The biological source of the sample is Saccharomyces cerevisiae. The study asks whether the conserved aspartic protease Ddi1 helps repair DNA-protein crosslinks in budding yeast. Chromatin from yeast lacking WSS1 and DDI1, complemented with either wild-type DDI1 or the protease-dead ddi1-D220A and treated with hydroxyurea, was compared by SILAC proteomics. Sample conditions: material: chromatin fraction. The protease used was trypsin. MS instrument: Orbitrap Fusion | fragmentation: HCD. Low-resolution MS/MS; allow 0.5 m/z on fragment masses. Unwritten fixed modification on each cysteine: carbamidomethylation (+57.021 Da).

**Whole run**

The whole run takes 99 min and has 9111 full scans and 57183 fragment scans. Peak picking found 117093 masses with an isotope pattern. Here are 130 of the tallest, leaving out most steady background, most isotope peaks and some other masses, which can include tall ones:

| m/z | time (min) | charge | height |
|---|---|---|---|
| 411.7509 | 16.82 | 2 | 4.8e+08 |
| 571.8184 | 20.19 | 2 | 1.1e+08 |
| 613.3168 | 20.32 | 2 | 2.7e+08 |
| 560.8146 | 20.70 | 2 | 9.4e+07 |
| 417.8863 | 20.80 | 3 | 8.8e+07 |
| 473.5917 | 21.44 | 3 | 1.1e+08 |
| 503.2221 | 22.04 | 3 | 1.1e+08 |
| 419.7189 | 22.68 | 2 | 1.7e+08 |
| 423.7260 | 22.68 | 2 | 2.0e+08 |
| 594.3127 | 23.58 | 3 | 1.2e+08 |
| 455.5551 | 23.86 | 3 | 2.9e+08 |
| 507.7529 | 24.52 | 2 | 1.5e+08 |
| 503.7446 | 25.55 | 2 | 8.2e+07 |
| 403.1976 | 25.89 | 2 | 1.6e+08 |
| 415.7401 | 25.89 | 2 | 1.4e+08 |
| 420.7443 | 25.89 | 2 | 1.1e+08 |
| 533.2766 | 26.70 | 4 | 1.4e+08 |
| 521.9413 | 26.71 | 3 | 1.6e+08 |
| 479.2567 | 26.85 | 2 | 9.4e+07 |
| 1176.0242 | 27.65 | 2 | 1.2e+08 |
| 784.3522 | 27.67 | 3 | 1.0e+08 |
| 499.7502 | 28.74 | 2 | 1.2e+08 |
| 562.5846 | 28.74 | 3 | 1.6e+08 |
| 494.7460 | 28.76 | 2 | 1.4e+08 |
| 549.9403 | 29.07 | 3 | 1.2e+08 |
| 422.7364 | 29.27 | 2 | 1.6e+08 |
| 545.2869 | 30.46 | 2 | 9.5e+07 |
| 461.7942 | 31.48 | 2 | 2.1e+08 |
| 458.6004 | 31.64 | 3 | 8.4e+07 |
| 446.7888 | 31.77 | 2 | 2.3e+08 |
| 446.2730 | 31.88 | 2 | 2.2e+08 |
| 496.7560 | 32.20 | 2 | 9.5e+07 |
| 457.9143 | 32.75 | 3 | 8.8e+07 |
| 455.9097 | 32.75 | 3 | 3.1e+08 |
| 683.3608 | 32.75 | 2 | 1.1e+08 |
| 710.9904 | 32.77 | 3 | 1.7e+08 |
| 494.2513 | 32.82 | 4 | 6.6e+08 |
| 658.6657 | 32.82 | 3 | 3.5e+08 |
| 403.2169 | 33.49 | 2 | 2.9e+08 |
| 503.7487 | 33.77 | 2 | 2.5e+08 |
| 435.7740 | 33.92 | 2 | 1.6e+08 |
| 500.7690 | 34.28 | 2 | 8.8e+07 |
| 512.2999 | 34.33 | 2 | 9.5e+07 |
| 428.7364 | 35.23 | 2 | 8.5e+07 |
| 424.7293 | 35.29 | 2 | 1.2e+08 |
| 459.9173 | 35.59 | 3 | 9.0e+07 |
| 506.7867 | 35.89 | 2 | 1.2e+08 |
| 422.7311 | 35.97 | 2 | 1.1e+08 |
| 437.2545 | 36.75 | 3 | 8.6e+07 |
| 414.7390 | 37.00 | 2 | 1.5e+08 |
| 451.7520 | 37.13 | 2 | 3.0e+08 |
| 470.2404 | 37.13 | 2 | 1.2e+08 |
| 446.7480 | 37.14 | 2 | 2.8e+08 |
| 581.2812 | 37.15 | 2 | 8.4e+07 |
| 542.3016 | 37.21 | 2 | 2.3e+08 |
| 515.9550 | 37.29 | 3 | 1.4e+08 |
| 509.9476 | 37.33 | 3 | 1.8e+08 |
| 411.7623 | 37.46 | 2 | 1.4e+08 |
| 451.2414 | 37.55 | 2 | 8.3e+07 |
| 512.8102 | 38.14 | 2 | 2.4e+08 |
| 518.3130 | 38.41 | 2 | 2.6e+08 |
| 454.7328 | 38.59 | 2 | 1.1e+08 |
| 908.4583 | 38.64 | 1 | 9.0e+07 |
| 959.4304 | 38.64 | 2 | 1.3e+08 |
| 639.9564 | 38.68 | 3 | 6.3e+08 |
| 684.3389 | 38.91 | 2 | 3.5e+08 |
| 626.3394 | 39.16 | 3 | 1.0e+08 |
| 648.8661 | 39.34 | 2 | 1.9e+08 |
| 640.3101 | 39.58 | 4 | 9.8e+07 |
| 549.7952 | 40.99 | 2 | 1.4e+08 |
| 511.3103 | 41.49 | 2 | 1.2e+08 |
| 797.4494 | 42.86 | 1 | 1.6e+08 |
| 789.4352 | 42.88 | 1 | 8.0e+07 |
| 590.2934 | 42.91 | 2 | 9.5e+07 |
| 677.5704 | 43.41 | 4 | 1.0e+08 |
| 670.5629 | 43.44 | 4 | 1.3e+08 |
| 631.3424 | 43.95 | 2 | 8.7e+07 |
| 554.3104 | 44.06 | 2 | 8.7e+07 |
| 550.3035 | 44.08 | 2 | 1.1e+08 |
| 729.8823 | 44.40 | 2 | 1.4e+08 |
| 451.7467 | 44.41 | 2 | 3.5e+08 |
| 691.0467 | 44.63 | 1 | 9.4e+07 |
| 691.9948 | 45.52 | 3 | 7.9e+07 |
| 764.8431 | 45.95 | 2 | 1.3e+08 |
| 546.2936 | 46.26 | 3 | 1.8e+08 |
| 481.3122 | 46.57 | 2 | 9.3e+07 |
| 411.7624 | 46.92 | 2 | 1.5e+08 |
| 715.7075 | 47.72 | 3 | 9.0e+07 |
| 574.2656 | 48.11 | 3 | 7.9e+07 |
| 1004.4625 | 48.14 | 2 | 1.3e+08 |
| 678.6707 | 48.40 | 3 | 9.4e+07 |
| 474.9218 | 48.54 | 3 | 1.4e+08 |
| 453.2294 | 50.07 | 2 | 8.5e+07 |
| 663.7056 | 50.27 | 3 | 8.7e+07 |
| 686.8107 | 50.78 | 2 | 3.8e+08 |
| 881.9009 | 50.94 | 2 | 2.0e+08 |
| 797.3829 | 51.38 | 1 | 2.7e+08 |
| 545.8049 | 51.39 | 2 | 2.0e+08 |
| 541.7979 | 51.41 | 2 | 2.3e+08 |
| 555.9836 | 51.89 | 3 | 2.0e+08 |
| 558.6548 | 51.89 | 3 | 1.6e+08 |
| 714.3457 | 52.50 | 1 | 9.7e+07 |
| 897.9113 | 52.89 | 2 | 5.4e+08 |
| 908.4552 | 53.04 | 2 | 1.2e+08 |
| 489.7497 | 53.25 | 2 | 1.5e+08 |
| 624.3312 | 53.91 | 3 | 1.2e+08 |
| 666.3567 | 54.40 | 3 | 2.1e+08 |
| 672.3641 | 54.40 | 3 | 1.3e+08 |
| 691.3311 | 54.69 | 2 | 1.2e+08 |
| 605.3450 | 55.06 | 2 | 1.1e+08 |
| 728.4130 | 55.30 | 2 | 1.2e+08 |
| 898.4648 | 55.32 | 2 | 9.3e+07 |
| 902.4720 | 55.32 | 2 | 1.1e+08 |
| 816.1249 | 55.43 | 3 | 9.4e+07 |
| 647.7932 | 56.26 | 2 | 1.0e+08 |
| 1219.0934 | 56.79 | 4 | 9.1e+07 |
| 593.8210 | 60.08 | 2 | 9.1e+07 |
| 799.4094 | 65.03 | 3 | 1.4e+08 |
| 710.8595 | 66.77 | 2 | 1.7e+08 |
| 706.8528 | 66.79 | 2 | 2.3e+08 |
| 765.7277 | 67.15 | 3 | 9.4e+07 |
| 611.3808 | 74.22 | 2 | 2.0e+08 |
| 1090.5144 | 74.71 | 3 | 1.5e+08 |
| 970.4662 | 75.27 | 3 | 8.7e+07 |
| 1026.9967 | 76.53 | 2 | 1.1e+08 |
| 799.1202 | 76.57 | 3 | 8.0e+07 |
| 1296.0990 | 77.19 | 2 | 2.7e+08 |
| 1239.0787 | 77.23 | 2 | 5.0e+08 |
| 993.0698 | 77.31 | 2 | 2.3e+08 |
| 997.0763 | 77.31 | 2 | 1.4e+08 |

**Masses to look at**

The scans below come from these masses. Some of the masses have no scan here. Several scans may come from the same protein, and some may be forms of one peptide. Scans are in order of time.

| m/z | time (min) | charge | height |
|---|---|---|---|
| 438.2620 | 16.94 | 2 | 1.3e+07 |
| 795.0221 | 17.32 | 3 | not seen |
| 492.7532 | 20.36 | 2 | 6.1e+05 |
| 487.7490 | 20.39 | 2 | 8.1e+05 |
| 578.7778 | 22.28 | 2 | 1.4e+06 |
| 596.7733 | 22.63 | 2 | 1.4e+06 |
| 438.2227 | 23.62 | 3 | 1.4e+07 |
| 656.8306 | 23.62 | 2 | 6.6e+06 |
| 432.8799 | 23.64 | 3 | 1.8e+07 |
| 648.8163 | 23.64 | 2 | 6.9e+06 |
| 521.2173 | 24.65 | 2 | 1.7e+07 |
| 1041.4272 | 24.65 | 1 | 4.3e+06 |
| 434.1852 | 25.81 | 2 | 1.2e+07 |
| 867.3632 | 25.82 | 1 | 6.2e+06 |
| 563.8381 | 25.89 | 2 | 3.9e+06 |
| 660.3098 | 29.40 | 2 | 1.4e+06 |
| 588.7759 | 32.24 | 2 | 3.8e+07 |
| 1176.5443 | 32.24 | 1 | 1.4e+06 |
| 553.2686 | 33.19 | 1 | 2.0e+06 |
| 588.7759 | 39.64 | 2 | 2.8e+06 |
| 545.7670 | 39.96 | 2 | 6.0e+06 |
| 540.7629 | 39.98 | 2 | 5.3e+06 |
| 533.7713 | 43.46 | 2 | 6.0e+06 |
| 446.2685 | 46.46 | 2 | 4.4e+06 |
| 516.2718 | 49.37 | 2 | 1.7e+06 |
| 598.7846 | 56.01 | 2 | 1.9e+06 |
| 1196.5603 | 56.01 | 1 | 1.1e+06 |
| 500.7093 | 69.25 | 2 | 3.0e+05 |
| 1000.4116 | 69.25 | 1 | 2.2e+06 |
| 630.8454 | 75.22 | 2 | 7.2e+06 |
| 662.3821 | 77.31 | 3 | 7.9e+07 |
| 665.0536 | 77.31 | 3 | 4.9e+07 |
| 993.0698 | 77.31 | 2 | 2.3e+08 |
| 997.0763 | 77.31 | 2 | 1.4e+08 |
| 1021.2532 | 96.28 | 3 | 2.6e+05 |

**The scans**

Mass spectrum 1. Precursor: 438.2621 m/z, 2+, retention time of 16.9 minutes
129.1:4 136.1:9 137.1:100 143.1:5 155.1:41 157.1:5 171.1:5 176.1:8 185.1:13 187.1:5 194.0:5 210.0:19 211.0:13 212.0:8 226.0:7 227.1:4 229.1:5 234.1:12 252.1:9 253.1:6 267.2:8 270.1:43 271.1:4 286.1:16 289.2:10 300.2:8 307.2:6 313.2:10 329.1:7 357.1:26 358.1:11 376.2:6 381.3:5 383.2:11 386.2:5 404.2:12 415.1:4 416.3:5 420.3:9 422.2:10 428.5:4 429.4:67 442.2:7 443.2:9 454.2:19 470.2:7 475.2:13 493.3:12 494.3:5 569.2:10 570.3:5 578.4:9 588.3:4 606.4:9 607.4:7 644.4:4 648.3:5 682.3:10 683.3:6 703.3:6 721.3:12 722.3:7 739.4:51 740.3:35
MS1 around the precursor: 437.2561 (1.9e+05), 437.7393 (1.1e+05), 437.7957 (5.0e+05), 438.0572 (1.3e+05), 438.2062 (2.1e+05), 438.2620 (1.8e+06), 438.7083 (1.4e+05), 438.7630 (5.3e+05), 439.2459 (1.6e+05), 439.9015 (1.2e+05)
Peak labels: y_1 (155.1), y_2 (270.1), y_3 (383.2), y_4 (454.2), y_5 (569.2), y_6 (682.3), y_7 (739.4), b_2 (194.0), b_3 (307.2), b_4 (422.2), b_5 (493.3), b_6 (606.4), b_7 (721.3), y_1-H2O (137.1), y_2-H2O (252.1), b_2-H2O (176.1), b_3-H2O (289.2), b_4-H2O (404.2), b_5-H2O (475.2), b_6-H2O (588.3), b_7-H2O (703.3), a_6 (578.4), parent-H2O^2 (429.4), b_5 iso1 (494.3)
Likeliest peptide: K(+8)GLDAIDK(+8) (99%)
Protein: Plasma membrane ATPase 1 (PMA1, P05030) (or a close relative)

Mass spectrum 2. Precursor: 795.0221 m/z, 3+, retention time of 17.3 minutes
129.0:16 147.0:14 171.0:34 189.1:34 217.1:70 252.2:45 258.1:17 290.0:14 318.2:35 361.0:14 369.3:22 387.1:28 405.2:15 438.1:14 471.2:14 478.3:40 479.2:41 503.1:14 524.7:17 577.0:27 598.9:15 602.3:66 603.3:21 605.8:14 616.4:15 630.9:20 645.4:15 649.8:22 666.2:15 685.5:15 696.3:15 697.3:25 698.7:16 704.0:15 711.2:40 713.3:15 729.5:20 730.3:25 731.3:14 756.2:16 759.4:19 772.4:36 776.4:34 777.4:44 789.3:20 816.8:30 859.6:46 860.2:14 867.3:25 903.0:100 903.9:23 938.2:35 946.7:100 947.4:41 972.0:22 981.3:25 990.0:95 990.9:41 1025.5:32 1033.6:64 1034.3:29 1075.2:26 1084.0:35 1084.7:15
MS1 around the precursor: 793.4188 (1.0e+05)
Peak labels: y_1 (147.0), y_5 (602.3), y_6 (730.3), y_7 (867.3), y_9 (1025.5), y_12^2 (649.8), y_13^2 (685.5), y_15^2 (772.4), y_17^2 (859.6), y_18^2 (903.0), y_19^2 (946.7), y_20^2 (990.0), y_21^2 (1033.6), y_22^2 (1084.0), b_2 (217.1), b_3 (318.2), b_4 (405.2), b_7 (666.2), y_2-H2O (258.1), y_6-NH3 (713.3), a_2 (189.1), parent-H2O^3 (789.3), y_5 iso1 (603.3), y_6 iso1 (731.3)
Likeliest peptide: TDTSSSSSSSSASSVSAHQPTQEK (99%)
Protein: Plasma membrane ATPase 1 (PMA1, P05030)

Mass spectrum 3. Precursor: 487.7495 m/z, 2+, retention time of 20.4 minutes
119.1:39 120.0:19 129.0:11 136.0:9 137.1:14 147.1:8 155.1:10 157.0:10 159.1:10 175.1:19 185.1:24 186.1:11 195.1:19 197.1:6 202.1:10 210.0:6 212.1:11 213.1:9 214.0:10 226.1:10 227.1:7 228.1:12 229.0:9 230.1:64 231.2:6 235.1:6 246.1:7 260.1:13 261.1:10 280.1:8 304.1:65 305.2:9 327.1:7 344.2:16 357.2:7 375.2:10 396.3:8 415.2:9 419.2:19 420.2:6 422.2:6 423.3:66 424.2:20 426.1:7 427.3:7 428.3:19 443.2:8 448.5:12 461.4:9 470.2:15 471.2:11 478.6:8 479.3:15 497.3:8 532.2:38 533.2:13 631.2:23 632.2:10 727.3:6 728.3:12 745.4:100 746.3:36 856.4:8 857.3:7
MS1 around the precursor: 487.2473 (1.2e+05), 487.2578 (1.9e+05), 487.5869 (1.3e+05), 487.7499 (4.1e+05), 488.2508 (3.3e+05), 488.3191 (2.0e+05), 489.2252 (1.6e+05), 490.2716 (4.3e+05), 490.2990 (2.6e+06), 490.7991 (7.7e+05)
Peak labels: y_1 (175.1), y_2 (304.1), y_3 (419.2), y_4 (532.2), y_5 (631.2), y_6 (745.4), b_2 (230.1), b_3 (344.2), b_4 (443.2), y_1-H2O (157.0), y_6-H2O (727.3), y_6-NH3 (728.3), y_7-NH3 (856.4), b_2-H2O (212.1), b_3-NH3 (327.1), b_4-NH3 (426.1), a_2 (202.1), a_4 (415.2), parent-H2O^2 (478.6), y_3 iso1 (420.2), y_4 iso1 (533.2), y_5 iso1 (632.2), y_6 iso1 (746.3)
Likeliest peptide: TQNVIDER (99%)
Protein: U3 small nucleolar RNA-associated protein 7 (UTP7, P40055)

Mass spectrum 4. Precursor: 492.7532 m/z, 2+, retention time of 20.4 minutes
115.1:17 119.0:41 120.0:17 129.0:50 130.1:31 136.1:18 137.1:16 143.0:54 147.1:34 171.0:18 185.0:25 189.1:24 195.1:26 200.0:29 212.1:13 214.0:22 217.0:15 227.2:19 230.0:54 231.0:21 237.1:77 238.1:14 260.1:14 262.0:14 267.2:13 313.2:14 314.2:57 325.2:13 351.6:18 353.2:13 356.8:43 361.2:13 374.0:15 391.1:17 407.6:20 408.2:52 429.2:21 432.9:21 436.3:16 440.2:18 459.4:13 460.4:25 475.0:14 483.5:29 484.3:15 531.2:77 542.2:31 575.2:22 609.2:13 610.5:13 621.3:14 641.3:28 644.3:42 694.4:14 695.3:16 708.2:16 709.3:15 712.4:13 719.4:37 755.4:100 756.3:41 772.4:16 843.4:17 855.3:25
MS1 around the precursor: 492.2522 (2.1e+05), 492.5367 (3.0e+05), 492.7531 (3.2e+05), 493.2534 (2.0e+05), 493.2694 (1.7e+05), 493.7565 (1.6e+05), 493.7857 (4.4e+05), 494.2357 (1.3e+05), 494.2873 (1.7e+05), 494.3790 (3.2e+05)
Relative to scan 3, the neutral mass is about 10.01 Da heavier. The peaks in common include scan 3's b_2. Moved by the same mass: that scan's y_1 to 185.0, y_2 to 314.2, y_3 to 429.2, y_4 to 542.2, y_5 to 641.3.
Peak labels: y_1 (185.0), y_2 (314.2), y_3 (429.2), y_4 (542.2), y_5 (641.3), y_6 (755.4), b_2 (230.0), b_2-H2O (212.1), y_6 iso1 (756.3)
Likeliest peptide: TQNVIDER(+10) (99%)
Protein: U3 small nucleolar RNA-associated protein 7 (UTP7, P40055)

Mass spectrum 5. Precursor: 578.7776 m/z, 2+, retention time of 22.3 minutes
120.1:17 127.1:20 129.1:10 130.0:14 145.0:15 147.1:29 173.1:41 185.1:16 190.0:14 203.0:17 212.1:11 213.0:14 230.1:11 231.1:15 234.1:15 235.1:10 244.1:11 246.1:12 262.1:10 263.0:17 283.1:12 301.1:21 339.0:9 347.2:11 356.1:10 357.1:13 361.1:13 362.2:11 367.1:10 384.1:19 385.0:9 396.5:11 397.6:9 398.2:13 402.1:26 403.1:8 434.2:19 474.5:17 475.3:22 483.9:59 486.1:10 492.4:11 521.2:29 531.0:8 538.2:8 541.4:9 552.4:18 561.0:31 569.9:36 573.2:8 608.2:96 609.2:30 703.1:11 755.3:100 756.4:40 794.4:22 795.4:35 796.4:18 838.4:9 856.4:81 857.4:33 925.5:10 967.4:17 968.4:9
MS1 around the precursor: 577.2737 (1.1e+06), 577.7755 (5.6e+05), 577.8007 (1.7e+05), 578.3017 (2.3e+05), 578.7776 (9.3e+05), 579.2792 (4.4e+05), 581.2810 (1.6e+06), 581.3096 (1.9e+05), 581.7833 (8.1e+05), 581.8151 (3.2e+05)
Peak labels: y_1 (147.1), y_2 (246.1), y_3 (347.2), y_4 (434.2), y_5 (521.2), y_6 (608.2), y_7 (755.3), y_8 (856.4), b_2 (173.1), b_3 (301.1), b_4 (402.1), y_1-H2O (129.1), y_1-NH3 (130.0), y_8-H2O (838.4), y_9-NH3 (967.4), b_3-H2O (283.1), b_4-H2O (384.1), a_2 (145.0), parent-H2O^2 (569.9), immonium F (120.1), b_4 iso1 (403.1), y_6 iso1 (609.2), y_7 iso1 (756.4), y_8 iso1 (857.4), y_9-NH3 iso1 (968.4)
Likeliest peptide: GDQTFSSSTVK (99%)
Protein: Plasma membrane ATPase 1 (PMA1, P05030)

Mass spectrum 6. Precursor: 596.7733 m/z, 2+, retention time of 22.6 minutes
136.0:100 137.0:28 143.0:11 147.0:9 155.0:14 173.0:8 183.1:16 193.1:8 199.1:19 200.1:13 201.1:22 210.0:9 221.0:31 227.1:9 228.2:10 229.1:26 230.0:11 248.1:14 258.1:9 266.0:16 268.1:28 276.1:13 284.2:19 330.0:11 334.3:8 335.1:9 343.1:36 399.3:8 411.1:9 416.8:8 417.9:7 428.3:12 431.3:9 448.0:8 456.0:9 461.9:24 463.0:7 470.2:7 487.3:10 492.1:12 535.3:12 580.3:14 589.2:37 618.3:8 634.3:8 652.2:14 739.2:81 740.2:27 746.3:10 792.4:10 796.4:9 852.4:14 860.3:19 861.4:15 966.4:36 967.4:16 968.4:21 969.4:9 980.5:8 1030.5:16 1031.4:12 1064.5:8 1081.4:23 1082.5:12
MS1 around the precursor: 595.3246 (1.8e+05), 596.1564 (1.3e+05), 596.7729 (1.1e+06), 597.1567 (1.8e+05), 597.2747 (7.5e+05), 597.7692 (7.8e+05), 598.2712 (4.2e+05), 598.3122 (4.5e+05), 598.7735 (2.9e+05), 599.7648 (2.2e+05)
Peak labels: y_1 (155.0), y_2 (284.2), y_3 (399.3), y_4 (470.2), b_2 (221.0), b_3 (334.3), b_4 (448.0), b_4-NH3 (431.3), a_2 (193.1)
Likeliest peptide: YGLNQM(ox)ADEK(+8) (95%)
Protein: Plasma membrane ATPase 1 (PMA1, P05030)

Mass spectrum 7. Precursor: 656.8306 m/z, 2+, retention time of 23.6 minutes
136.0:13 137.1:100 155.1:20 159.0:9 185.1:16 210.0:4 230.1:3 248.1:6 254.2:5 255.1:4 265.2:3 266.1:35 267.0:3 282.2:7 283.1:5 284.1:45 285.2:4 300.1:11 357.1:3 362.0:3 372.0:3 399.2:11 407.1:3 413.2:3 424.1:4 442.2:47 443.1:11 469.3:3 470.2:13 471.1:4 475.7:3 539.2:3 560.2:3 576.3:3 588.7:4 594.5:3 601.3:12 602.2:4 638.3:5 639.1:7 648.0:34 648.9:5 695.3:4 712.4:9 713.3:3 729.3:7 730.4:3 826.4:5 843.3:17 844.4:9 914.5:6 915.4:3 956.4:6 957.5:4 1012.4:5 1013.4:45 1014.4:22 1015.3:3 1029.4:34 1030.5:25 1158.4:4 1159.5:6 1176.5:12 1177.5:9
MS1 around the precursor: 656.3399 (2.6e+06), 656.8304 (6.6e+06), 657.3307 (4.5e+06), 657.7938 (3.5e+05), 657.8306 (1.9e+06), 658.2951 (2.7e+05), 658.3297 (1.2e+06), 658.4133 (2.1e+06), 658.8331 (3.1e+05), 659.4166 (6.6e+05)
Compared with scan 6, the neutral mass is about 120.11 Da heavier. The peaks in common include that scan's y_1, y_2 and y_3.
Peak labels: y_1 (155.1), y_2 (284.1), y_3 (399.2), y_5 (601.3), y_6 (729.3), y_7 (843.3), y_8 (956.4), y_9 (1013.4), y_10 (1176.5), b_2 (300.1), b_3 (357.1), b_6 (712.4), b_8 (914.5), b_9 (1029.4), y_1-H2O (137.1), y_10-NH3 (1159.5), b_2-H2O (282.2), b_6-NH3 (695.3), b_9-NH3 (1012.4), a_4 (442.2), y_4 or b_4 (470.2), parent-H2O^2 (648.0), immonium Y (136.0), y_5 iso1 (602.2), b_6 iso1 (713.3), y_6 iso1 (730.4), y_7 iso1 (844.4), b_8 iso1 (915.4), y_8 iso1 (957.5), y_9 iso1 (1014.4), b_9 iso1 (1030.5), y_10 iso1 (1177.5)
Likeliest peptide: K(+8)YGLNQMADEK(+8) (99%)
Protein: Plasma membrane ATPase 1 (PMA1, P05030)

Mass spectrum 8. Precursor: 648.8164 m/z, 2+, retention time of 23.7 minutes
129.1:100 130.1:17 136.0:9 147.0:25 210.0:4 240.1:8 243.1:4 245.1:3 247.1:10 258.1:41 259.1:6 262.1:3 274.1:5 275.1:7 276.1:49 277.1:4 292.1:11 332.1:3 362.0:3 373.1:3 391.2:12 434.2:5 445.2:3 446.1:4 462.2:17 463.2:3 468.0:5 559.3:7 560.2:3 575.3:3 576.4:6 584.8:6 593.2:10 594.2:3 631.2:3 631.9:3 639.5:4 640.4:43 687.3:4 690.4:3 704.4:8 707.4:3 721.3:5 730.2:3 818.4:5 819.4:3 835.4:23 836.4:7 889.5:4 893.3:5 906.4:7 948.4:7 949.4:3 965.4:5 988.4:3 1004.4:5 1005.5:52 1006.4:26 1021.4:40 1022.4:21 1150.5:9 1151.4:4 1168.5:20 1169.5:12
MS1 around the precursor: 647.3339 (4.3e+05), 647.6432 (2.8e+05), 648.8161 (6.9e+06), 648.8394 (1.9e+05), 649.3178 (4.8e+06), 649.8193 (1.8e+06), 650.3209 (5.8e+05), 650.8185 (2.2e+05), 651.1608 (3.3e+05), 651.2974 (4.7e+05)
Peak labels: y_1 (147.0), y_2 (276.1), y_3 (391.2), y_5 (593.2), y_6 (721.3), y_8 (948.4), y_9 (1005.5), y_10 (1168.5), y_10^2 (584.8), b_2 (292.1), b_5 (576.4), b_6 (704.4), b_8 (906.4), b_9 (1021.4), b_10 (1150.5), y_1-H2O (129.1), y_2-H2O (258.1), y_3-H2O (373.1), y_9-NH3 (988.4), b_2-H2O (274.1), b_2-NH3 (275.1), b_3-NH3 (332.1), b_5-NH3 (559.3), b_6-NH3 (687.3), b_9-NH3 (1004.4), a_4 (434.2), y_4 or b_4 (462.2), y_7 or b_7 (835.4), immonium Y (136.0), b_5-NH3 iso1 (560.2), y_5 iso1 (594.2), y_8 iso1 (949.4), y_9 iso1 (1006.4), b_9 iso1 (1022.4), y_10 iso1 (1169.5)
Likeliest peptide: KYGLNQMADEK (99%)
Protein: Plasma membrane ATPase 1 (PMA1, P05030)

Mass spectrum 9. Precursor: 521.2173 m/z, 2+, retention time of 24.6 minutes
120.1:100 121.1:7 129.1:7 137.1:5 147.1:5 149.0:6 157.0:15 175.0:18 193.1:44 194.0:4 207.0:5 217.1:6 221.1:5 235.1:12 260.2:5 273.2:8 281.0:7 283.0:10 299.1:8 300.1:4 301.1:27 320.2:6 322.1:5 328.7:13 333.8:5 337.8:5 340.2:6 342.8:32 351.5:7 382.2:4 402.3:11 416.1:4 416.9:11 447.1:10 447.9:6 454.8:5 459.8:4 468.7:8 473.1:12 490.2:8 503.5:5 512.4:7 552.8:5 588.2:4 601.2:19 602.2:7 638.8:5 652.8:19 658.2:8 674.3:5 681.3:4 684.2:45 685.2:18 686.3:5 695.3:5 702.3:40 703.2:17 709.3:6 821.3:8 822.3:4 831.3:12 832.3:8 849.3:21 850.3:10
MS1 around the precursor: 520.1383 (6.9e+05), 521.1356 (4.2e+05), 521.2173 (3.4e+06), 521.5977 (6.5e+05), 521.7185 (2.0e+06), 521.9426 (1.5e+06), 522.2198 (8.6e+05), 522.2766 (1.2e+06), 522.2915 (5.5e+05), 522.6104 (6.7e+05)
Peak labels: y_2 (193.1), y_6 (684.2), b_2 (301.1), b_4 (473.1), b_5 (601.2), b_6 (702.3), b_7 (849.3), b_8^2 (468.7), y_2-H2O (175.0), y_3-H2O (322.1), b_2-H2O (283.0), b_6-H2O^2 (342.8), b_7-H2O (831.3), a_2 (273.2), a_6 (674.3), a_7 (821.3), immonium F (120.1), b_5 iso1 (602.2), b_6 iso1 (703.2), b_7 iso1 (850.3)
Likeliest peptide: HYGDQTFSS (99%)
Protein: Plasma membrane ATPase 1 (PMA1, P05030)

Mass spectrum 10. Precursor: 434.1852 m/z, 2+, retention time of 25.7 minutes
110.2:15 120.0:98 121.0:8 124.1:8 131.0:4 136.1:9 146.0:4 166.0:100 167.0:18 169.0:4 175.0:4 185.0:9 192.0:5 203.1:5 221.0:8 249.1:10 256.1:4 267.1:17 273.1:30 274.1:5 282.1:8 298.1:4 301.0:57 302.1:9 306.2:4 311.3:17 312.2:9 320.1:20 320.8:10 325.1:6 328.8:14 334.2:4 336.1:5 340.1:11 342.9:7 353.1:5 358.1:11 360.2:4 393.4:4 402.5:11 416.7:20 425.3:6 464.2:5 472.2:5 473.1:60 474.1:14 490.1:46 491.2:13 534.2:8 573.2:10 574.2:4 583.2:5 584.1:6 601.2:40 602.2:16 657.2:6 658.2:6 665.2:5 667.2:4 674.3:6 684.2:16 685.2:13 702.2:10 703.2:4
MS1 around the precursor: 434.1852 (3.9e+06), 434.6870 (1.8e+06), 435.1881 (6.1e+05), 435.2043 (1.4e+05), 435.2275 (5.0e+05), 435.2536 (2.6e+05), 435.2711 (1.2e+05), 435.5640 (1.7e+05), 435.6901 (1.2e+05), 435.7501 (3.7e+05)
Compared with scan 9, this peptide measures about 174.06 Da lighter. Shared peaks include scan 9's b_2, b_4, b_5 and b_6.
Peak labels: y_1 (166.0), y_2 (267.1), b_2 (301.0), b_3 (358.1), b_4 (473.1), b_5 (601.2), b_6 (702.2), y_2-H2O (249.1), b_3-H2O (340.1), b_5-H2O (583.2), b_5-NH3 (584.1), b_6-H2O (684.2), a_2 (273.1), a_5 (573.2), a_6 (674.3), immonium F (120.0), immonium Y (136.1), b_4 iso1 (474.1), b_5 iso1 (602.2), b_6 iso1 (703.2)
Likeliest peptide: HYGDQTF (98%)
Protein: Plasma membrane ATPase 1 (PMA1, P05030)

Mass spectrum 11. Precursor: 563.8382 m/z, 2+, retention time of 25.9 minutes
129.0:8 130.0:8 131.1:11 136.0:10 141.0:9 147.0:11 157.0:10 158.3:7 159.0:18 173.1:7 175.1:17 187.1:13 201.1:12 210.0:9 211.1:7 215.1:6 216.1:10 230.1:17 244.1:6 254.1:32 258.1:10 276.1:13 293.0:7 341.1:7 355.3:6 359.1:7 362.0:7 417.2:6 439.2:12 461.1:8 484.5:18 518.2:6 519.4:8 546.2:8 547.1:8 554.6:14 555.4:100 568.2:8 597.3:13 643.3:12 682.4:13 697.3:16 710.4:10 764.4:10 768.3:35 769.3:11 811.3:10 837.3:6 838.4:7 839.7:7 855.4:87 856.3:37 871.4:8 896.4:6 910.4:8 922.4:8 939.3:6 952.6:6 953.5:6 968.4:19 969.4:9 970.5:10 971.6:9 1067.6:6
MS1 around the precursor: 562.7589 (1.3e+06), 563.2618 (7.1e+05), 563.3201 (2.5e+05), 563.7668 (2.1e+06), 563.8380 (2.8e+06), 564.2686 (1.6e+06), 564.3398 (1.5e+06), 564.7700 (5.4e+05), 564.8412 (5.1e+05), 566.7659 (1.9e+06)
Peak labels: y_1 (175.1), y_3 (417.2), y_5 (643.3), y_7 (871.4), y_8 (970.5), b_3 (355.3), b_5 (597.3), b_6 (710.4), b_7 (838.4), y_1-H2O (157.0), y_8-NH3 (953.5), a_1 (129.0)
Likeliest peptide: RVVEILQNR (99%)
Protein: Plasma membrane ATPase 1 (PMA1, P05030) (or a close relative)

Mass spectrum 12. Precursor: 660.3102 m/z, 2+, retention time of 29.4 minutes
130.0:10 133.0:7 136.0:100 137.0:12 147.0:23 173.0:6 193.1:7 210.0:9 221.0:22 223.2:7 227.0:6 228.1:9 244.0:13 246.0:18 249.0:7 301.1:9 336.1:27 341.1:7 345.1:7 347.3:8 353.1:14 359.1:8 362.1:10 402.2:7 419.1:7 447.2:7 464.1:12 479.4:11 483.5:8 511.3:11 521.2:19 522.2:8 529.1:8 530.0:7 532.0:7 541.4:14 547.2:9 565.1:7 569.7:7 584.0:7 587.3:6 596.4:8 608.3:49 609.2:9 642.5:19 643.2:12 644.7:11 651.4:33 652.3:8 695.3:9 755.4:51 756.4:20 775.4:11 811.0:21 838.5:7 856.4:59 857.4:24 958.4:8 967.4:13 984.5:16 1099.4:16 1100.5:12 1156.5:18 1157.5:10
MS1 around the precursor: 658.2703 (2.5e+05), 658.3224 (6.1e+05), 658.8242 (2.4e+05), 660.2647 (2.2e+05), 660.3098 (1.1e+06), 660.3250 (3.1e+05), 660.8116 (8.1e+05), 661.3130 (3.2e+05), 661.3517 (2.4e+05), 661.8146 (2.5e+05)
Relative to scan 5, this peptide measures about 163.07 Da heavier. Shared peaks include scan 5's y_1, y_2, y_3, y_5, y_6, y_7 and y_8. Moved by the same mass: scan 5's b_2 to 336.1 (b_3 here), b_3 to 464.1 (b_4 here), b_4 to 565.1 (b_5 here).
Peak labels: y_1 (147.0), y_2 (246.0), y_3 (347.3), y_5 (521.2), y_6 (608.3), y_7 (755.4), y_8 (856.4), y_9 (984.5), y_10 (1099.4), y_11 (1156.5), b_2 (221.0), b_3 (336.1), b_4 (464.1), b_5 (565.1), y_1-NH3 (130.0), y_2-H2O (228.1), y_8-H2O (838.5), y_9-NH3 (967.4), y_10-H2O^2 (541.4), y_11-H2O^2 (569.7), b_4-NH3 (447.2), b_5-H2O (547.2), a_2 (193.1), parent-H2O^2 (651.4), y_5 iso1 (522.2), y_6 iso1 (609.2), y_7 iso1 (756.4), y_8 iso1 (857.4), y_10 iso1 (1100.5), y_11 iso1 (1157.5)
Likeliest peptide: YGDQTFSSSTVK (99%)
Protein: Plasma membrane ATPase 1 (PMA1, P05030)

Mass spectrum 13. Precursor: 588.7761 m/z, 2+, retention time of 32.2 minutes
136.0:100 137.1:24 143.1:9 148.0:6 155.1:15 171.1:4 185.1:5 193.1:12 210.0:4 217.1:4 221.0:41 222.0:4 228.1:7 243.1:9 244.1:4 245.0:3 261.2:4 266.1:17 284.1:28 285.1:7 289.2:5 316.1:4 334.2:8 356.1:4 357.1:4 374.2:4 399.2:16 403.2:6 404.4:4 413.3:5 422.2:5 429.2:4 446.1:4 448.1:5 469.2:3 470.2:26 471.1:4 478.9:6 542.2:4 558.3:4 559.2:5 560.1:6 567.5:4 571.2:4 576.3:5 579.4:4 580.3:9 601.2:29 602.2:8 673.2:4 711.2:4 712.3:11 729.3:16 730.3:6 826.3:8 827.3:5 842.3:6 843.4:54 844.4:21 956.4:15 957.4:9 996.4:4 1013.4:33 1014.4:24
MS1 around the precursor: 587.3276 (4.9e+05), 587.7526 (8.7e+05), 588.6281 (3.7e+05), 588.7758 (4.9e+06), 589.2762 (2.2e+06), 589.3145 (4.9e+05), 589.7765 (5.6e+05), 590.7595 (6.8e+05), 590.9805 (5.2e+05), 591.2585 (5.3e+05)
Compared with scan 6, this peptide measures about 15.99 Da lighter. Shared peaks include scan 6's b_2, b_3, b_4, y_1, y_2, y_3 and y_4.
Peak labels: y_1 (155.1), y_2 (284.1), y_3 (399.2), y_4 (470.2), y_5 (601.2), y_6 (729.3), y_7 (843.4), y_7^2 (422.2), y_8 (956.4), y_8^2 (478.9), y_9 (1013.4), b_2 (221.0), b_3 (334.2), b_4 (448.1), b_5 (576.3), y_2-H2O (266.1), y_6-H2O (711.2), y_6-NH3 (712.3), y_7-NH3 (826.3), y_9-NH3 (996.4), b_3-H2O (316.1), b_5-H2O (558.3), b_5-NH3 (559.2), a_2 (193.1), y_4 iso1 (471.1), y_5 iso1 (602.2), y_6 iso1 (730.3), y_7-NH3 iso1 (827.3), y_7 iso1 (844.4), y_8 iso1 (957.4), y_9 iso1 (1014.4)
Likeliest peptide: YGLNQMADEK(+8) (99%)
Protein: Plasma membrane ATPase 1 (PMA1, P05030)

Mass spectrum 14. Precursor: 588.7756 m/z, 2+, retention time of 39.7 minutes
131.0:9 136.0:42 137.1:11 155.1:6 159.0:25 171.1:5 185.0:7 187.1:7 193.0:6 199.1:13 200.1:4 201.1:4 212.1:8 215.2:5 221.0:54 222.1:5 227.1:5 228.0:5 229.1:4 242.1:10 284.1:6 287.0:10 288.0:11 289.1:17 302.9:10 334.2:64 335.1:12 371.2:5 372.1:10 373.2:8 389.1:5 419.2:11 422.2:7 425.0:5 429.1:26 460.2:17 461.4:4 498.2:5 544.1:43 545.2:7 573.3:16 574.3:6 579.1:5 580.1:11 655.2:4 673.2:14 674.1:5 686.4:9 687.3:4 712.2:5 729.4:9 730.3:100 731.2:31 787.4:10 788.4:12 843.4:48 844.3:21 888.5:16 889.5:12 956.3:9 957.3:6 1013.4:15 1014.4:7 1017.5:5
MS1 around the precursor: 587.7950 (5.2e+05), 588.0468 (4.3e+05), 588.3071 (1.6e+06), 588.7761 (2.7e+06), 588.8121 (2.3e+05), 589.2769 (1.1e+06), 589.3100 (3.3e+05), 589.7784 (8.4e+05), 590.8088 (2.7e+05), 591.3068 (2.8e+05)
Same precursor as scan 13, but 8 min later. Shared peaks include scan 13's b_3, y_1, y_2, y_6, y_7, y_7^2, y_8 and y_9.
Peak labels: y_1 (155.1), y_2 (284.1), y_6 (729.4), y_7 (843.4), y_7^2 (422.2), y_8 (956.3), y_9 (1013.4), b_2 (221.0), b_3 (334.2), y_6-NH3 (712.2), a_2 (193.0), y_7 iso1 (844.3), y_8 iso1 (957.3), y_9 iso1 (1014.4)
Likeliest peptide: YGLNQMADEK(+8) (99%)
Protein: Plasma membrane ATPase 1 (PMA1, P05030)

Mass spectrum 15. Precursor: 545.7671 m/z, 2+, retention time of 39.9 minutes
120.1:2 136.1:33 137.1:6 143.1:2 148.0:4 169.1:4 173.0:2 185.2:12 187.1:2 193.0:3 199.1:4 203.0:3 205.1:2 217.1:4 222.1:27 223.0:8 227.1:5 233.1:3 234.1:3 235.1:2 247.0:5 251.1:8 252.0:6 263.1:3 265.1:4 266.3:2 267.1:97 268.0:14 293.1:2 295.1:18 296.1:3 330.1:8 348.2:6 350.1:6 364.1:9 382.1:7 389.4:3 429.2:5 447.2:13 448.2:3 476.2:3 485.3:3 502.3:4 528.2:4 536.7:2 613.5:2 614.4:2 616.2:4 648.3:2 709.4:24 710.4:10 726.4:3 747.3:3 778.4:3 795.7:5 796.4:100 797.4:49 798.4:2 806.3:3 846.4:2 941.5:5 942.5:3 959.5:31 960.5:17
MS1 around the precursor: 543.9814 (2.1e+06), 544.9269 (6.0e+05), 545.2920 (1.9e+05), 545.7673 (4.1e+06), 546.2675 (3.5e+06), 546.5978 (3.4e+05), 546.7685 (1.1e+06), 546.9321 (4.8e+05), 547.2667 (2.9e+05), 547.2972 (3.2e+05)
Peak labels: y_1 (185.2), y_2 (348.2), y_3 (447.2), y_5 (709.4), y_6 (796.4), y_7 (959.5), b_2 (295.1), b_3 (382.1), y_2-H2O (330.1), y_3-H2O (429.2), y_6-H2O (778.4), y_7-H2O (941.5), b_3-H2O (364.1), a_2 (267.1), immonium Y (136.1), y_3 iso1 (448.2), y_5 iso1 (710.4), y_6 iso1 (797.4), y_7 iso1 (960.5)
Likeliest peptide: MYSYVVYR(+10) (99%)
Protein: Plasma membrane ATPase 1 (PMA1, P05030) (or a close relative)

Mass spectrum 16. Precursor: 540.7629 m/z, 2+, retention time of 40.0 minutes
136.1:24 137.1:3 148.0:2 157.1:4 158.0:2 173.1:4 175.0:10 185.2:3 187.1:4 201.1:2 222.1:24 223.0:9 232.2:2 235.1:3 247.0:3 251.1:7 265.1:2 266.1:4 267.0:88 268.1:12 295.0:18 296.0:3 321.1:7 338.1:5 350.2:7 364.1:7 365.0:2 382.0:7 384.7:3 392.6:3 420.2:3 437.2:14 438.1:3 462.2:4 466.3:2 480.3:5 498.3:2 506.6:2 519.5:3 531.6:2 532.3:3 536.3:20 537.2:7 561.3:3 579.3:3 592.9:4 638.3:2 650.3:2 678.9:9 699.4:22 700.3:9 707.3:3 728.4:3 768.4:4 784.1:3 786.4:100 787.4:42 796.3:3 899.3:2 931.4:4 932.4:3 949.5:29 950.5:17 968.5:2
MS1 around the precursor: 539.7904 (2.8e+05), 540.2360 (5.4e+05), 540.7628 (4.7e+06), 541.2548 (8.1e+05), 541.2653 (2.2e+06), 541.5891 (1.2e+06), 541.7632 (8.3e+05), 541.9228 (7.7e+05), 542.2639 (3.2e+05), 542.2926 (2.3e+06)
Against scan 15, the neutral mass is about 10.01 Da lighter. The peaks in common include that scan's b_2 and b_3. Shifted by that mass: scan 15's y_1 to 175.0, y_2 to 338.1, y_3 to 437.2, y_5 to 699.4, y_6 to 786.4.
Peak labels: y_1 (175.0), y_2 (338.1), y_3 (437.2), y_4 (536.3), y_5 (699.4), y_5^2 (350.2), y_6 (786.4), y_7 (949.5), b_2 (295.0), b_3 (382.0), y_1-H2O (157.1), y_2-NH3 (321.1), y_3-NH3 (420.2), y_6-H2O (768.4), y_7-H2O (931.4), b_3-H2O (364.1), a_2 (267.0), immonium Y (136.1), b_3-H2O iso1 (365.0), y_3 iso1 (438.1), y_4 iso1 (537.2), y_5 iso1 (700.3), y_6 iso1 (787.4), y_7 iso1 (950.5)
Likeliest peptide: MYSYVVYR (99%)
Protein: Plasma membrane ATPase 1 (PMA1, P05030) (or a close relative)

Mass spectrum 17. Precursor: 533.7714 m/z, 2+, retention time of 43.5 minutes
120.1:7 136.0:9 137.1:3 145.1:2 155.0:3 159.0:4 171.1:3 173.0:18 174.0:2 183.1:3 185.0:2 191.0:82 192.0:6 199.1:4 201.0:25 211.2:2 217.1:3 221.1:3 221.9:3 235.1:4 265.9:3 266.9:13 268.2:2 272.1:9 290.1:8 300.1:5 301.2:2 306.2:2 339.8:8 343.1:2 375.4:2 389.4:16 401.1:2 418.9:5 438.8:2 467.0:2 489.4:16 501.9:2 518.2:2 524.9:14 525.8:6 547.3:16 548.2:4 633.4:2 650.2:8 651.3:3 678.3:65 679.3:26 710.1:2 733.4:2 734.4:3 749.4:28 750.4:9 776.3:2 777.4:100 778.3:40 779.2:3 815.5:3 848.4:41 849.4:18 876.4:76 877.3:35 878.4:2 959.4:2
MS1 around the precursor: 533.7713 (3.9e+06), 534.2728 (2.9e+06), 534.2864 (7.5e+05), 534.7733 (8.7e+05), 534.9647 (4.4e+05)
Peak labels: y_2 (191.0), y_3 (290.1), b_3 (343.1), b_5 (547.3), b_6 (678.3), b_6^2 (339.8), b_7 (777.4), b_8 (876.4), b_9^2 (489.4), y_2-H2O (173.0), y_3-H2O (272.1), b_9-H2O (959.4), a_7 (749.4), a_8 (848.4), b_7^2 or y_4 (389.4), parent-H2O^2 (524.9), immonium F (120.1), b_5 iso1 (548.2), b_6 iso1 (679.3), b_7 iso1 (778.3), b_8 iso1 (877.3)
Likeliest peptide: RGEGFMVVTA (99%)
Protein: Plasma membrane ATPase 1 (PMA1, P05030)

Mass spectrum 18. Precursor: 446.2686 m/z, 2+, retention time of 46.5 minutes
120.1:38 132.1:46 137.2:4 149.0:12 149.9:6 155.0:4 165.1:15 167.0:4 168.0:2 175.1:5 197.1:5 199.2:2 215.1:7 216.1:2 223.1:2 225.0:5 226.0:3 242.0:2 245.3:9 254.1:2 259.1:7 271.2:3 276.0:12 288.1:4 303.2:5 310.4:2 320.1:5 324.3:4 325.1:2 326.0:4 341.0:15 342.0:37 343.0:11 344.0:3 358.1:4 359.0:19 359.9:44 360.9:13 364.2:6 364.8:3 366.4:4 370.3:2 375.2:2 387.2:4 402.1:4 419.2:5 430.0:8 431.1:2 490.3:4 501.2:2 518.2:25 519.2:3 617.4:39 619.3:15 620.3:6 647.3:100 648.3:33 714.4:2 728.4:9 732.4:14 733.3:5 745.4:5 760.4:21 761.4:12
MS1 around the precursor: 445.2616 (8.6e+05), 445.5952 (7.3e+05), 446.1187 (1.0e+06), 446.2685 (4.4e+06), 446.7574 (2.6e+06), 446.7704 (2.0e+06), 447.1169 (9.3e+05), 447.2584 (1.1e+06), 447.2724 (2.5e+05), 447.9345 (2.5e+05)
Peak labels: y_1 (132.1), y_2 (245.3), y_6 (728.4), b_2 (320.1), b_3 (419.2), b_4 (518.2), b_5 (647.3), b_6 (760.4), b_2-NH3 (303.2), b_3-NH3 (402.1), b_4-NH3 (501.2), a_4 (490.3), a_5 (619.3), a_6 (732.4), b_4 iso1 (519.2), b_5 iso1 (648.3), b_6 iso1 (761.4)
Likeliest peptide: YRVVEIL (99%)
Protein: Plasma membrane ATPase 1 (PMA1, P05030) (or a close relative)

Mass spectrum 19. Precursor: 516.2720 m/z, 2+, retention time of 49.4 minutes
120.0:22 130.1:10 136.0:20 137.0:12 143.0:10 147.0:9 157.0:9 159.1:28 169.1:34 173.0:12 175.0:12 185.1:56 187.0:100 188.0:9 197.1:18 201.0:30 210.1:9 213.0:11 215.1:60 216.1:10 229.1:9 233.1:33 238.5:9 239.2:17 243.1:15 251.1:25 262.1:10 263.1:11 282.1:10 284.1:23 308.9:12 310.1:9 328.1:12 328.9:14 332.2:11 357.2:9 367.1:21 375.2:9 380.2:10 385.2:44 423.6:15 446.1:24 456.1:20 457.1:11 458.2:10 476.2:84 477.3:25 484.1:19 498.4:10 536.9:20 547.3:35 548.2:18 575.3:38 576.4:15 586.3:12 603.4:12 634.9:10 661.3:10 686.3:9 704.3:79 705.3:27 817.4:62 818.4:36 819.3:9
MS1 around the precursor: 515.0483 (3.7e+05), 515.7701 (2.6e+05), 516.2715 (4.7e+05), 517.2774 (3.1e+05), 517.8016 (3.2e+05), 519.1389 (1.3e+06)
Peak labels: y_1 (175.0), y_2 (262.1), y_3 (375.2), y_4 (446.1), y_5 (575.3), y_6 (704.3), y_7 (817.4), b_2 (215.1), b_3 (328.1), b_5 (586.3), y_1-H2O (157.0), y_3-H2O (357.2), b_2-H2O (197.1), a_2 (187.0), y_5 iso1 (576.4), y_6 iso1 (705.3), y_7 iso1 (818.4)
Likeliest peptide: DVIEEALSR (99%)
Protein: U3 small nucleolar RNA-associated protein 7 (UTP7, P40055)

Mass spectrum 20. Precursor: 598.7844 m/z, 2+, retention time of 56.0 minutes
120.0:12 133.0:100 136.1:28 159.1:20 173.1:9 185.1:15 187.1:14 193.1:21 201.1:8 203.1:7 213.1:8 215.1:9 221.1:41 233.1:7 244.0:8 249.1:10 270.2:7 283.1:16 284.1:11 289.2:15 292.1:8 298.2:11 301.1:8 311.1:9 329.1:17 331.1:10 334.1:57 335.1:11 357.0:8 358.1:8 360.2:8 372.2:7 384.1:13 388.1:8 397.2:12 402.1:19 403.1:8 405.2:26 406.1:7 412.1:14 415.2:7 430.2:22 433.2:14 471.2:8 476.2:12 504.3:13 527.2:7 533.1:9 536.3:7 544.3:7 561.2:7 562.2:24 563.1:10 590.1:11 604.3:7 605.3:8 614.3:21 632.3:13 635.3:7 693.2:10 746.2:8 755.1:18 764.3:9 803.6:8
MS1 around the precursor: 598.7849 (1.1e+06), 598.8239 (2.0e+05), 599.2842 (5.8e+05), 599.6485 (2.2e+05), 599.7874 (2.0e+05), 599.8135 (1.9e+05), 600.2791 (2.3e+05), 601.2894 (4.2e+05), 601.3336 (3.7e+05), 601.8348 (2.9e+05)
Peak labels: y_1 (133.0), y_3 (289.2), y_6 (562.2), y_7 (693.2), y_8 (764.3), b_2 (221.1), b_3 (334.1), b_4 (433.2), b_5 (504.3), b_6 (635.3), y_2-NH3 (215.1), y_6-H2O (544.3), y_8-H2O (746.2), b_2-H2O (203.1), b_4-H2O (415.2), a_2 (193.1), a_4 (405.2), a_5 (476.2), immonium Y (136.1), y_6 iso1 (563.1)
Likeliest peptide: GYLVAMTGDGVN (99%)
Protein: Plasma membrane ATPase 1 (PMA1, P05030) (or a close relative)

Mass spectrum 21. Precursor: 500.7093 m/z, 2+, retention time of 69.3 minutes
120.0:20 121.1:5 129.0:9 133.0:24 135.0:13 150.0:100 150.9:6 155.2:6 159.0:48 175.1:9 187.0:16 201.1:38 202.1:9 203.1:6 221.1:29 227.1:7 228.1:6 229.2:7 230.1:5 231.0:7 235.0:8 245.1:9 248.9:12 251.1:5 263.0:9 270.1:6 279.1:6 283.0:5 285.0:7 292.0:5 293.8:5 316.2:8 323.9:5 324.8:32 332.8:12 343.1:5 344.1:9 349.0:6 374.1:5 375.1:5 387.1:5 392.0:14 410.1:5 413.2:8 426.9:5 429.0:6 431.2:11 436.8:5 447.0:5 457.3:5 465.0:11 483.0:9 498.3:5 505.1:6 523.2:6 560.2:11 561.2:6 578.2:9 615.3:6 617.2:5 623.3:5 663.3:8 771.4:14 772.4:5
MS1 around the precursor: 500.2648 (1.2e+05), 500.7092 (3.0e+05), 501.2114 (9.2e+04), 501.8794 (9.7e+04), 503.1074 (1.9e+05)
Peak labels: y_1 (150.0), y_2 (221.1), y_3 (292.0), b_2 (187.0), b_3 (316.2), b_4 (431.2), b_5 (578.2), y_1-NH3 (133.0), b_4-H2O (413.2), b_5-H2O (560.2), a_2 (159.0), immonium F (120.0)
Likeliest peptide: SVEDFMAAM (99%)
Protein: Plasma membrane ATPase 1 (PMA1, P05030) (or a close relative)

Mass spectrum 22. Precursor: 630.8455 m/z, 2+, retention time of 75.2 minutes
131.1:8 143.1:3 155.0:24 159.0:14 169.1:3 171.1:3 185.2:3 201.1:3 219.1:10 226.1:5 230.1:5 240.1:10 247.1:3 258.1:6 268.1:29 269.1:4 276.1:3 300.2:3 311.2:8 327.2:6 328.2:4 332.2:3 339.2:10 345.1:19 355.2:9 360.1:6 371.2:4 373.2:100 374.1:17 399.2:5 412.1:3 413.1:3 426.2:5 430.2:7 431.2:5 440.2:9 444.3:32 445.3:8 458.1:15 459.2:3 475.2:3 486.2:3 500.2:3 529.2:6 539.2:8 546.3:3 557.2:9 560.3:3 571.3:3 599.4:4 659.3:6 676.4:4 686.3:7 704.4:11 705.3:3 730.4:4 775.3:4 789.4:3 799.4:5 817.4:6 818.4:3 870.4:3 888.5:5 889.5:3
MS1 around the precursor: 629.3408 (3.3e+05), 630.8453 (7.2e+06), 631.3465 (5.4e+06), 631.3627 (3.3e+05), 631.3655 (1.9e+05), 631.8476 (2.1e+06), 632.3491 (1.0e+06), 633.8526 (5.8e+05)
Peak labels: y_2 (219.1), y_3 (276.1), y_4 (373.2), y_5 (444.3), b_2 (159.0), b_3 (230.1), b_4 (345.1), b_5 (458.1), b_8 (817.4), b_9 (888.5), y_2-H2O (201.1), y_3-H2O (258.1), y_4-H2O (355.2), y_5-H2O (426.2), b_4-H2O (327.2), b_5-H2O (440.2), b_6-H2O (539.2), b_8-H2O (799.4), b_9-H2O (870.4), a_2 (131.1), a_5 (430.2), a_6 (529.2), a_7 (676.4), a_8 (789.4), y_6 or b_6 (557.2), y_7 or b_7 (704.4), y_4 iso1 (374.1), y_5 iso1 (445.3), b_5 iso1 (459.2), b_8 iso1 (818.4), b_9 iso1 (889.5)
Likeliest peptide: SAADIVFLAPGLS (99%)
Protein: Plasma membrane ATPase 1 (PMA1, P05030) (or a close relative)

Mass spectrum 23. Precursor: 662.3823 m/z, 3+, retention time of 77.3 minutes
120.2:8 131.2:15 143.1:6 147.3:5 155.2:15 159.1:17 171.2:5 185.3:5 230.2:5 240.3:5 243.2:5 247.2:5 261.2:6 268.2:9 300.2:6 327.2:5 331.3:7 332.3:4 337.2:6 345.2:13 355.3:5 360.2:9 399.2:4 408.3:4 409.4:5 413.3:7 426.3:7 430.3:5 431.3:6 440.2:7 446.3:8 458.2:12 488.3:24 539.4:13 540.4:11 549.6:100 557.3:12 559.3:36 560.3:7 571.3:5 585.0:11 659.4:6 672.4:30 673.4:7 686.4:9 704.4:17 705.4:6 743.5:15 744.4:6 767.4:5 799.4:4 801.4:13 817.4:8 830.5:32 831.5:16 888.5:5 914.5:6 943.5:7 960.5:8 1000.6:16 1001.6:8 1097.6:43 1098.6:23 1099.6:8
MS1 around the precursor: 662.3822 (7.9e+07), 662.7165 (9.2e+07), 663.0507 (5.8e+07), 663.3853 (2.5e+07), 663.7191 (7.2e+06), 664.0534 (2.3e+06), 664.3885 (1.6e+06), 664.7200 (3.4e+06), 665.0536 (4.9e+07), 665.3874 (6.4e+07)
Relative to scan 22, this peptide measures about 724.45 Da heavier. The peaks in common include that scan's b_2, b_3, b_4, b_5, b_8 and b_9. Shifted by that mass: scan 22's y_2 to 943.5 (y_9 here), y_3 to 1000.6 (y_10 here), y_4 to 1097.6 (y_11 here).
Peak labels: y_1 (147.3), y_3 (331.3), y_4 (446.3), y_5 (559.3), y_6 (672.4), y_7 (743.5), y_8 (830.5), y_9 (943.5), y_10 (1000.6), y_11 (1097.6), y_11^2 (549.6), y_12^2 (585.0), b_2 (159.1), b_3 (230.2), b_4 (345.2), b_5 (458.2), b_6 (557.3), b_7 (704.4), b_8 (817.4), b_9 (888.5), y_2-NH3 (243.2), b_4-H2O (327.2), b_5-H2O (440.2), b_6-H2O (539.4), b_7-H2O (686.4), b_8-H2O (799.4), a_5 (430.3), immonium F (120.2), y_5 iso1 (560.3), y_6 iso1 (673.4), b_7 iso1 (705.4), y_7 iso1 (744.4), y_8 iso1 (831.5), y_10 iso1 (1001.6), y_11 iso1 (1098.6)
Likeliest peptide: SAADIVFLAPGLSAIIDALK (99%)
Protein: Plasma membrane ATPase 1 (PMA1, P05030) (or a close relative)

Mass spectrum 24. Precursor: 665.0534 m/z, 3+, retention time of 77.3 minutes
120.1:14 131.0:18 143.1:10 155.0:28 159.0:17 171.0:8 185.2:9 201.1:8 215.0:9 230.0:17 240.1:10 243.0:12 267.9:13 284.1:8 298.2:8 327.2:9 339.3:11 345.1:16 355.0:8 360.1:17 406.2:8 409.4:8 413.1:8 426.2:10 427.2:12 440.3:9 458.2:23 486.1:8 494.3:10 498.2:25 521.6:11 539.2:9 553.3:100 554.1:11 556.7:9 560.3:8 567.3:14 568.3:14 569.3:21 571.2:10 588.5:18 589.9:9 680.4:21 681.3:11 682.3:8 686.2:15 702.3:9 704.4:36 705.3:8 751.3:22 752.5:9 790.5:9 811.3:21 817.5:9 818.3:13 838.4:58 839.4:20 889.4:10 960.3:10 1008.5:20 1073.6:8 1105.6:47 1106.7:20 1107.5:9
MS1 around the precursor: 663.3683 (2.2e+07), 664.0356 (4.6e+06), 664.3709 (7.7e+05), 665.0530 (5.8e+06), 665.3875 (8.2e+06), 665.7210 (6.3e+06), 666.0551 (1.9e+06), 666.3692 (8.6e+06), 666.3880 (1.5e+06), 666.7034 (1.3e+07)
Compared with scan 23, the neutral mass is about 8.01 Da heavier. Shared peaks include scan 23's b_2, b_3, b_4, b_5 and b_7. Moved by the same mass: that scan's y_1 to 155.0, y_3 to 339.3, y_5 to 567.3, y_6 to 680.4, y_7 to 751.3.
Peak labels: y_1 (155.0), y_3 (339.3), y_5 (567.3), y_5^2 (284.1), y_6 (680.4), y_7 (751.3), y_8 (838.4), y_10 (1008.5), y_11 (1105.6), y_11^2 (553.3), b_2 (159.0), b_3 (230.0), b_4 (345.1), b_5 (458.2), b_7 (704.4), b_8^2 (409.4), b_6-H2O (539.2), b_12-H2O^2 (569.3), a_2 (131.0), immonium F (120.1), y_6 iso1 (681.3), b_7 iso1 (705.3), y_7 iso1 (752.5), y_8 iso1 (839.4), y_11 iso1 (1106.7)
Likeliest peptide: SAADIVFLAPGLSAIIDALK(+8) (99%)
Protein: Plasma membrane ATPase 1 (PMA1, P05030) (or a close relative)

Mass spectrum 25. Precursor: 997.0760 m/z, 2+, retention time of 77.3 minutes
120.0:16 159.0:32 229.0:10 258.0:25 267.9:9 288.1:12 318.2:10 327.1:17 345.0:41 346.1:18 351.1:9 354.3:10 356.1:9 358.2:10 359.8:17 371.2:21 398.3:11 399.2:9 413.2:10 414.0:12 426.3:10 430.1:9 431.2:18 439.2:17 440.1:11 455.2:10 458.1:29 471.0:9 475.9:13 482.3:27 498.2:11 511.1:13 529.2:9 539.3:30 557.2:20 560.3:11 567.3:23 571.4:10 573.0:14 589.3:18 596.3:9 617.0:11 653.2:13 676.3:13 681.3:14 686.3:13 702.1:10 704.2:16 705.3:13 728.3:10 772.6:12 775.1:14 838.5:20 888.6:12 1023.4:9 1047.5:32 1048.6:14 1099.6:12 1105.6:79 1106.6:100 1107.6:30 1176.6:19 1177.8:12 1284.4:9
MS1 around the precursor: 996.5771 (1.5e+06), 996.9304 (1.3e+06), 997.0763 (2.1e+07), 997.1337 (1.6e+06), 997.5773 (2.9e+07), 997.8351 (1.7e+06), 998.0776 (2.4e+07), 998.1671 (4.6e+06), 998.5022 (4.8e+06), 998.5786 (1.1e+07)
The same neutral mass as scan 24, at another charge and at about the same time. Recurring here: scan 24's b_2, b_4, b_5, b_7, y_5, y_8 and y_11.
Peak labels: y_5 (567.3), y_8 (838.5), y_11 (1105.6), y_12 (1176.6), b_2 (159.0), b_4 (345.0), b_5 (458.1), b_6 (557.2), b_7 (704.2), b_4-H2O (327.1), b_6-H2O (539.3), b_7-H2O (686.3), a_5 (430.1), a_6 (529.2), a_7 (676.3), immonium F (120.0), y_12 iso1 (1177.8)
Likeliest peptide: SAADIVFLAPGLSAIIDALK(+8) (99%)
Protein: Plasma membrane ATPase 1 (PMA1, P05030) (or a close relative)

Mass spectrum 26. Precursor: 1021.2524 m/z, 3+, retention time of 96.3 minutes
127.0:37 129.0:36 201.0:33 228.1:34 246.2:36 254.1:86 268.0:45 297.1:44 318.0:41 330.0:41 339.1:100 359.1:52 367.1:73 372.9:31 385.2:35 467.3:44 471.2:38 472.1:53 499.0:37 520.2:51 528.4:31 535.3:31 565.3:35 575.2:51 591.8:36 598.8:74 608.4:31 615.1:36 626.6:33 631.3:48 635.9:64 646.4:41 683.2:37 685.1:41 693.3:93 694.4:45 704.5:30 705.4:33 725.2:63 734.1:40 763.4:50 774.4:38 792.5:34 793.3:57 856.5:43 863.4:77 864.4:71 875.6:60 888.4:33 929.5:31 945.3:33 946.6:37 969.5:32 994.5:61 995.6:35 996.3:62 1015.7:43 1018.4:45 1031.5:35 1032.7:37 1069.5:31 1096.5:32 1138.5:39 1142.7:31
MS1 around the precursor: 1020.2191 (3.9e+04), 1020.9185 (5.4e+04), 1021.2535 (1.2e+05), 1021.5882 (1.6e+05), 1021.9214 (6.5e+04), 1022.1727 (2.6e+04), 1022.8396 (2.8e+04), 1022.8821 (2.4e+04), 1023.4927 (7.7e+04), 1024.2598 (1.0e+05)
Peak labels: y_5 (565.3), y_7 (693.3), y_8 (792.5), y_9 (863.4), y_10 (994.5), y_21^2 (1015.7), b_10 (1031.5), y_8-H2O or b_16-H2O^2 (774.4), y_7 iso1 (694.4), y_10 iso1 (995.6)
Likeliest peptide: YTLGITIIGVPVGLPAVVTTTMAVGAAYLAK at M+1 (90%)
Protein: Plasma membrane ATPase 1 (PMA1, P05030) (or a close relative)

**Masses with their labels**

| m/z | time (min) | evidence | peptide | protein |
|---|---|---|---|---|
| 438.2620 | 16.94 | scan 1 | K(+8)GLDAIDK(+8) | PMA1 (or a close relative) |
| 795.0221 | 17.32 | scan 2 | TDTSSSSSSSSASSVSAHQPTQEK | PMA1 |
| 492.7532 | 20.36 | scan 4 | TQNVIDER(+10) | UTP7 |
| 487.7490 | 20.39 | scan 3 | TQNVIDER | UTP7 |
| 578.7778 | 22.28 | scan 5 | GDQTFSSSTVK | PMA1 |
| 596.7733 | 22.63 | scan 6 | YGLNQM(ox)ADEK(+8) | PMA1 |
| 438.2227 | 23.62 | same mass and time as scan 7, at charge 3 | K(+8)YGLNQMADEK(+8) | PMA1 |
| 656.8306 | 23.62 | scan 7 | K(+8)YGLNQMADEK(+8) | PMA1 |
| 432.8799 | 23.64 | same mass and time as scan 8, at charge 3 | KYGLNQMADEK | PMA1 |
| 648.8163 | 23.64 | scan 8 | KYGLNQMADEK | PMA1 |
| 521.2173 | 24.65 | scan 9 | HYGDQTFSS | PMA1 |
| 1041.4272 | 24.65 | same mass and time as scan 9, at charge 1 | HYGDQTFSS | PMA1 |
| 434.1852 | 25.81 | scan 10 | HYGDQTF | PMA1 |
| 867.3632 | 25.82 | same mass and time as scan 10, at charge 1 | HYGDQTF | PMA1 |
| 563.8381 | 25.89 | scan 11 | RVVEILQNR | PMA1 (or a close relative) |
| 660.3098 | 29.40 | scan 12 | YGDQTFSSSTVK | PMA1 |
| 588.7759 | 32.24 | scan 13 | YGLNQMADEK(+8) | PMA1 |
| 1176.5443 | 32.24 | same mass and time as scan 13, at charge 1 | YGLNQMADEK(+8) | PMA1 |
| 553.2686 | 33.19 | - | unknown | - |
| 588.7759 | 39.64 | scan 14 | YGLNQMADEK(+8) | PMA1 |
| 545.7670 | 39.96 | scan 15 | MYSYVVYR(+10) | PMA1 (or a close relative) |
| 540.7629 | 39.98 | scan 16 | MYSYVVYR | PMA1 (or a close relative) |
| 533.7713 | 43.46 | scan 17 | RGEGFMVVTA | PMA1 |
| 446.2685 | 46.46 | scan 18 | YRVVEIL | PMA1 (or a close relative) |
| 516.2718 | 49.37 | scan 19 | DVIEEALSR | UTP7 |
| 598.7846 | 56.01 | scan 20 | GYLVAMTGDGVN | PMA1 (or a close relative) |
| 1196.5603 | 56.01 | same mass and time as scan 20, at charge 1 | GYLVAMTGDGVN | PMA1 (or a close relative) |
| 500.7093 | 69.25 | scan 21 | SVEDFMAAM | PMA1 (or a close relative) |
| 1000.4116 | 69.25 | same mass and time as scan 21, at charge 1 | SVEDFMAAM | PMA1 (or a close relative) |
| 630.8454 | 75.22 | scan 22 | SAADIVFLAPGLS | PMA1 (or a close relative) |
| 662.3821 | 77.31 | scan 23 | SAADIVFLAPGLSAIIDALK | PMA1 (or a close relative) |
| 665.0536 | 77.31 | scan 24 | SAADIVFLAPGLSAIIDALK(+8) | PMA1 (or a close relative) |
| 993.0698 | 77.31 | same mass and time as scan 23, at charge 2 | SAADIVFLAPGLSAIIDALK | PMA1 (or a close relative) |
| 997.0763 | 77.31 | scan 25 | SAADIVFLAPGLSAIIDALK(+8) | PMA1 (or a close relative) |
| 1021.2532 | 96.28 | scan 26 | YTLGITIIGVPVGLPAVVTTTMAVGAAYLAK at M+1 | PMA1 (or a close relative) |

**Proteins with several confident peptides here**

- Scans 1, 2, 5, 6, 7, 8, 9, 10, 11, 12, 13, 14, 15, 16, 17, 18, 20, 21, 22, 23, 24, 25 and 26: 17 peptides of Plasma membrane ATPase 1 (PMA1, P05030). These scans cover residues 2-25, 99-109, 240-262, 325-355, 417-424, 616-637, 660-679, 688-695 and 899-907 of its 918 residues. 9 of the peptides could also come from a close relative.
- Scans 3, 4 and 19: 2 peptides of U3 small nucleolar RNA-associated protein 7 (UTP7, P40055). These scans cover residues 505-512 and 544-552 of its 554 residues.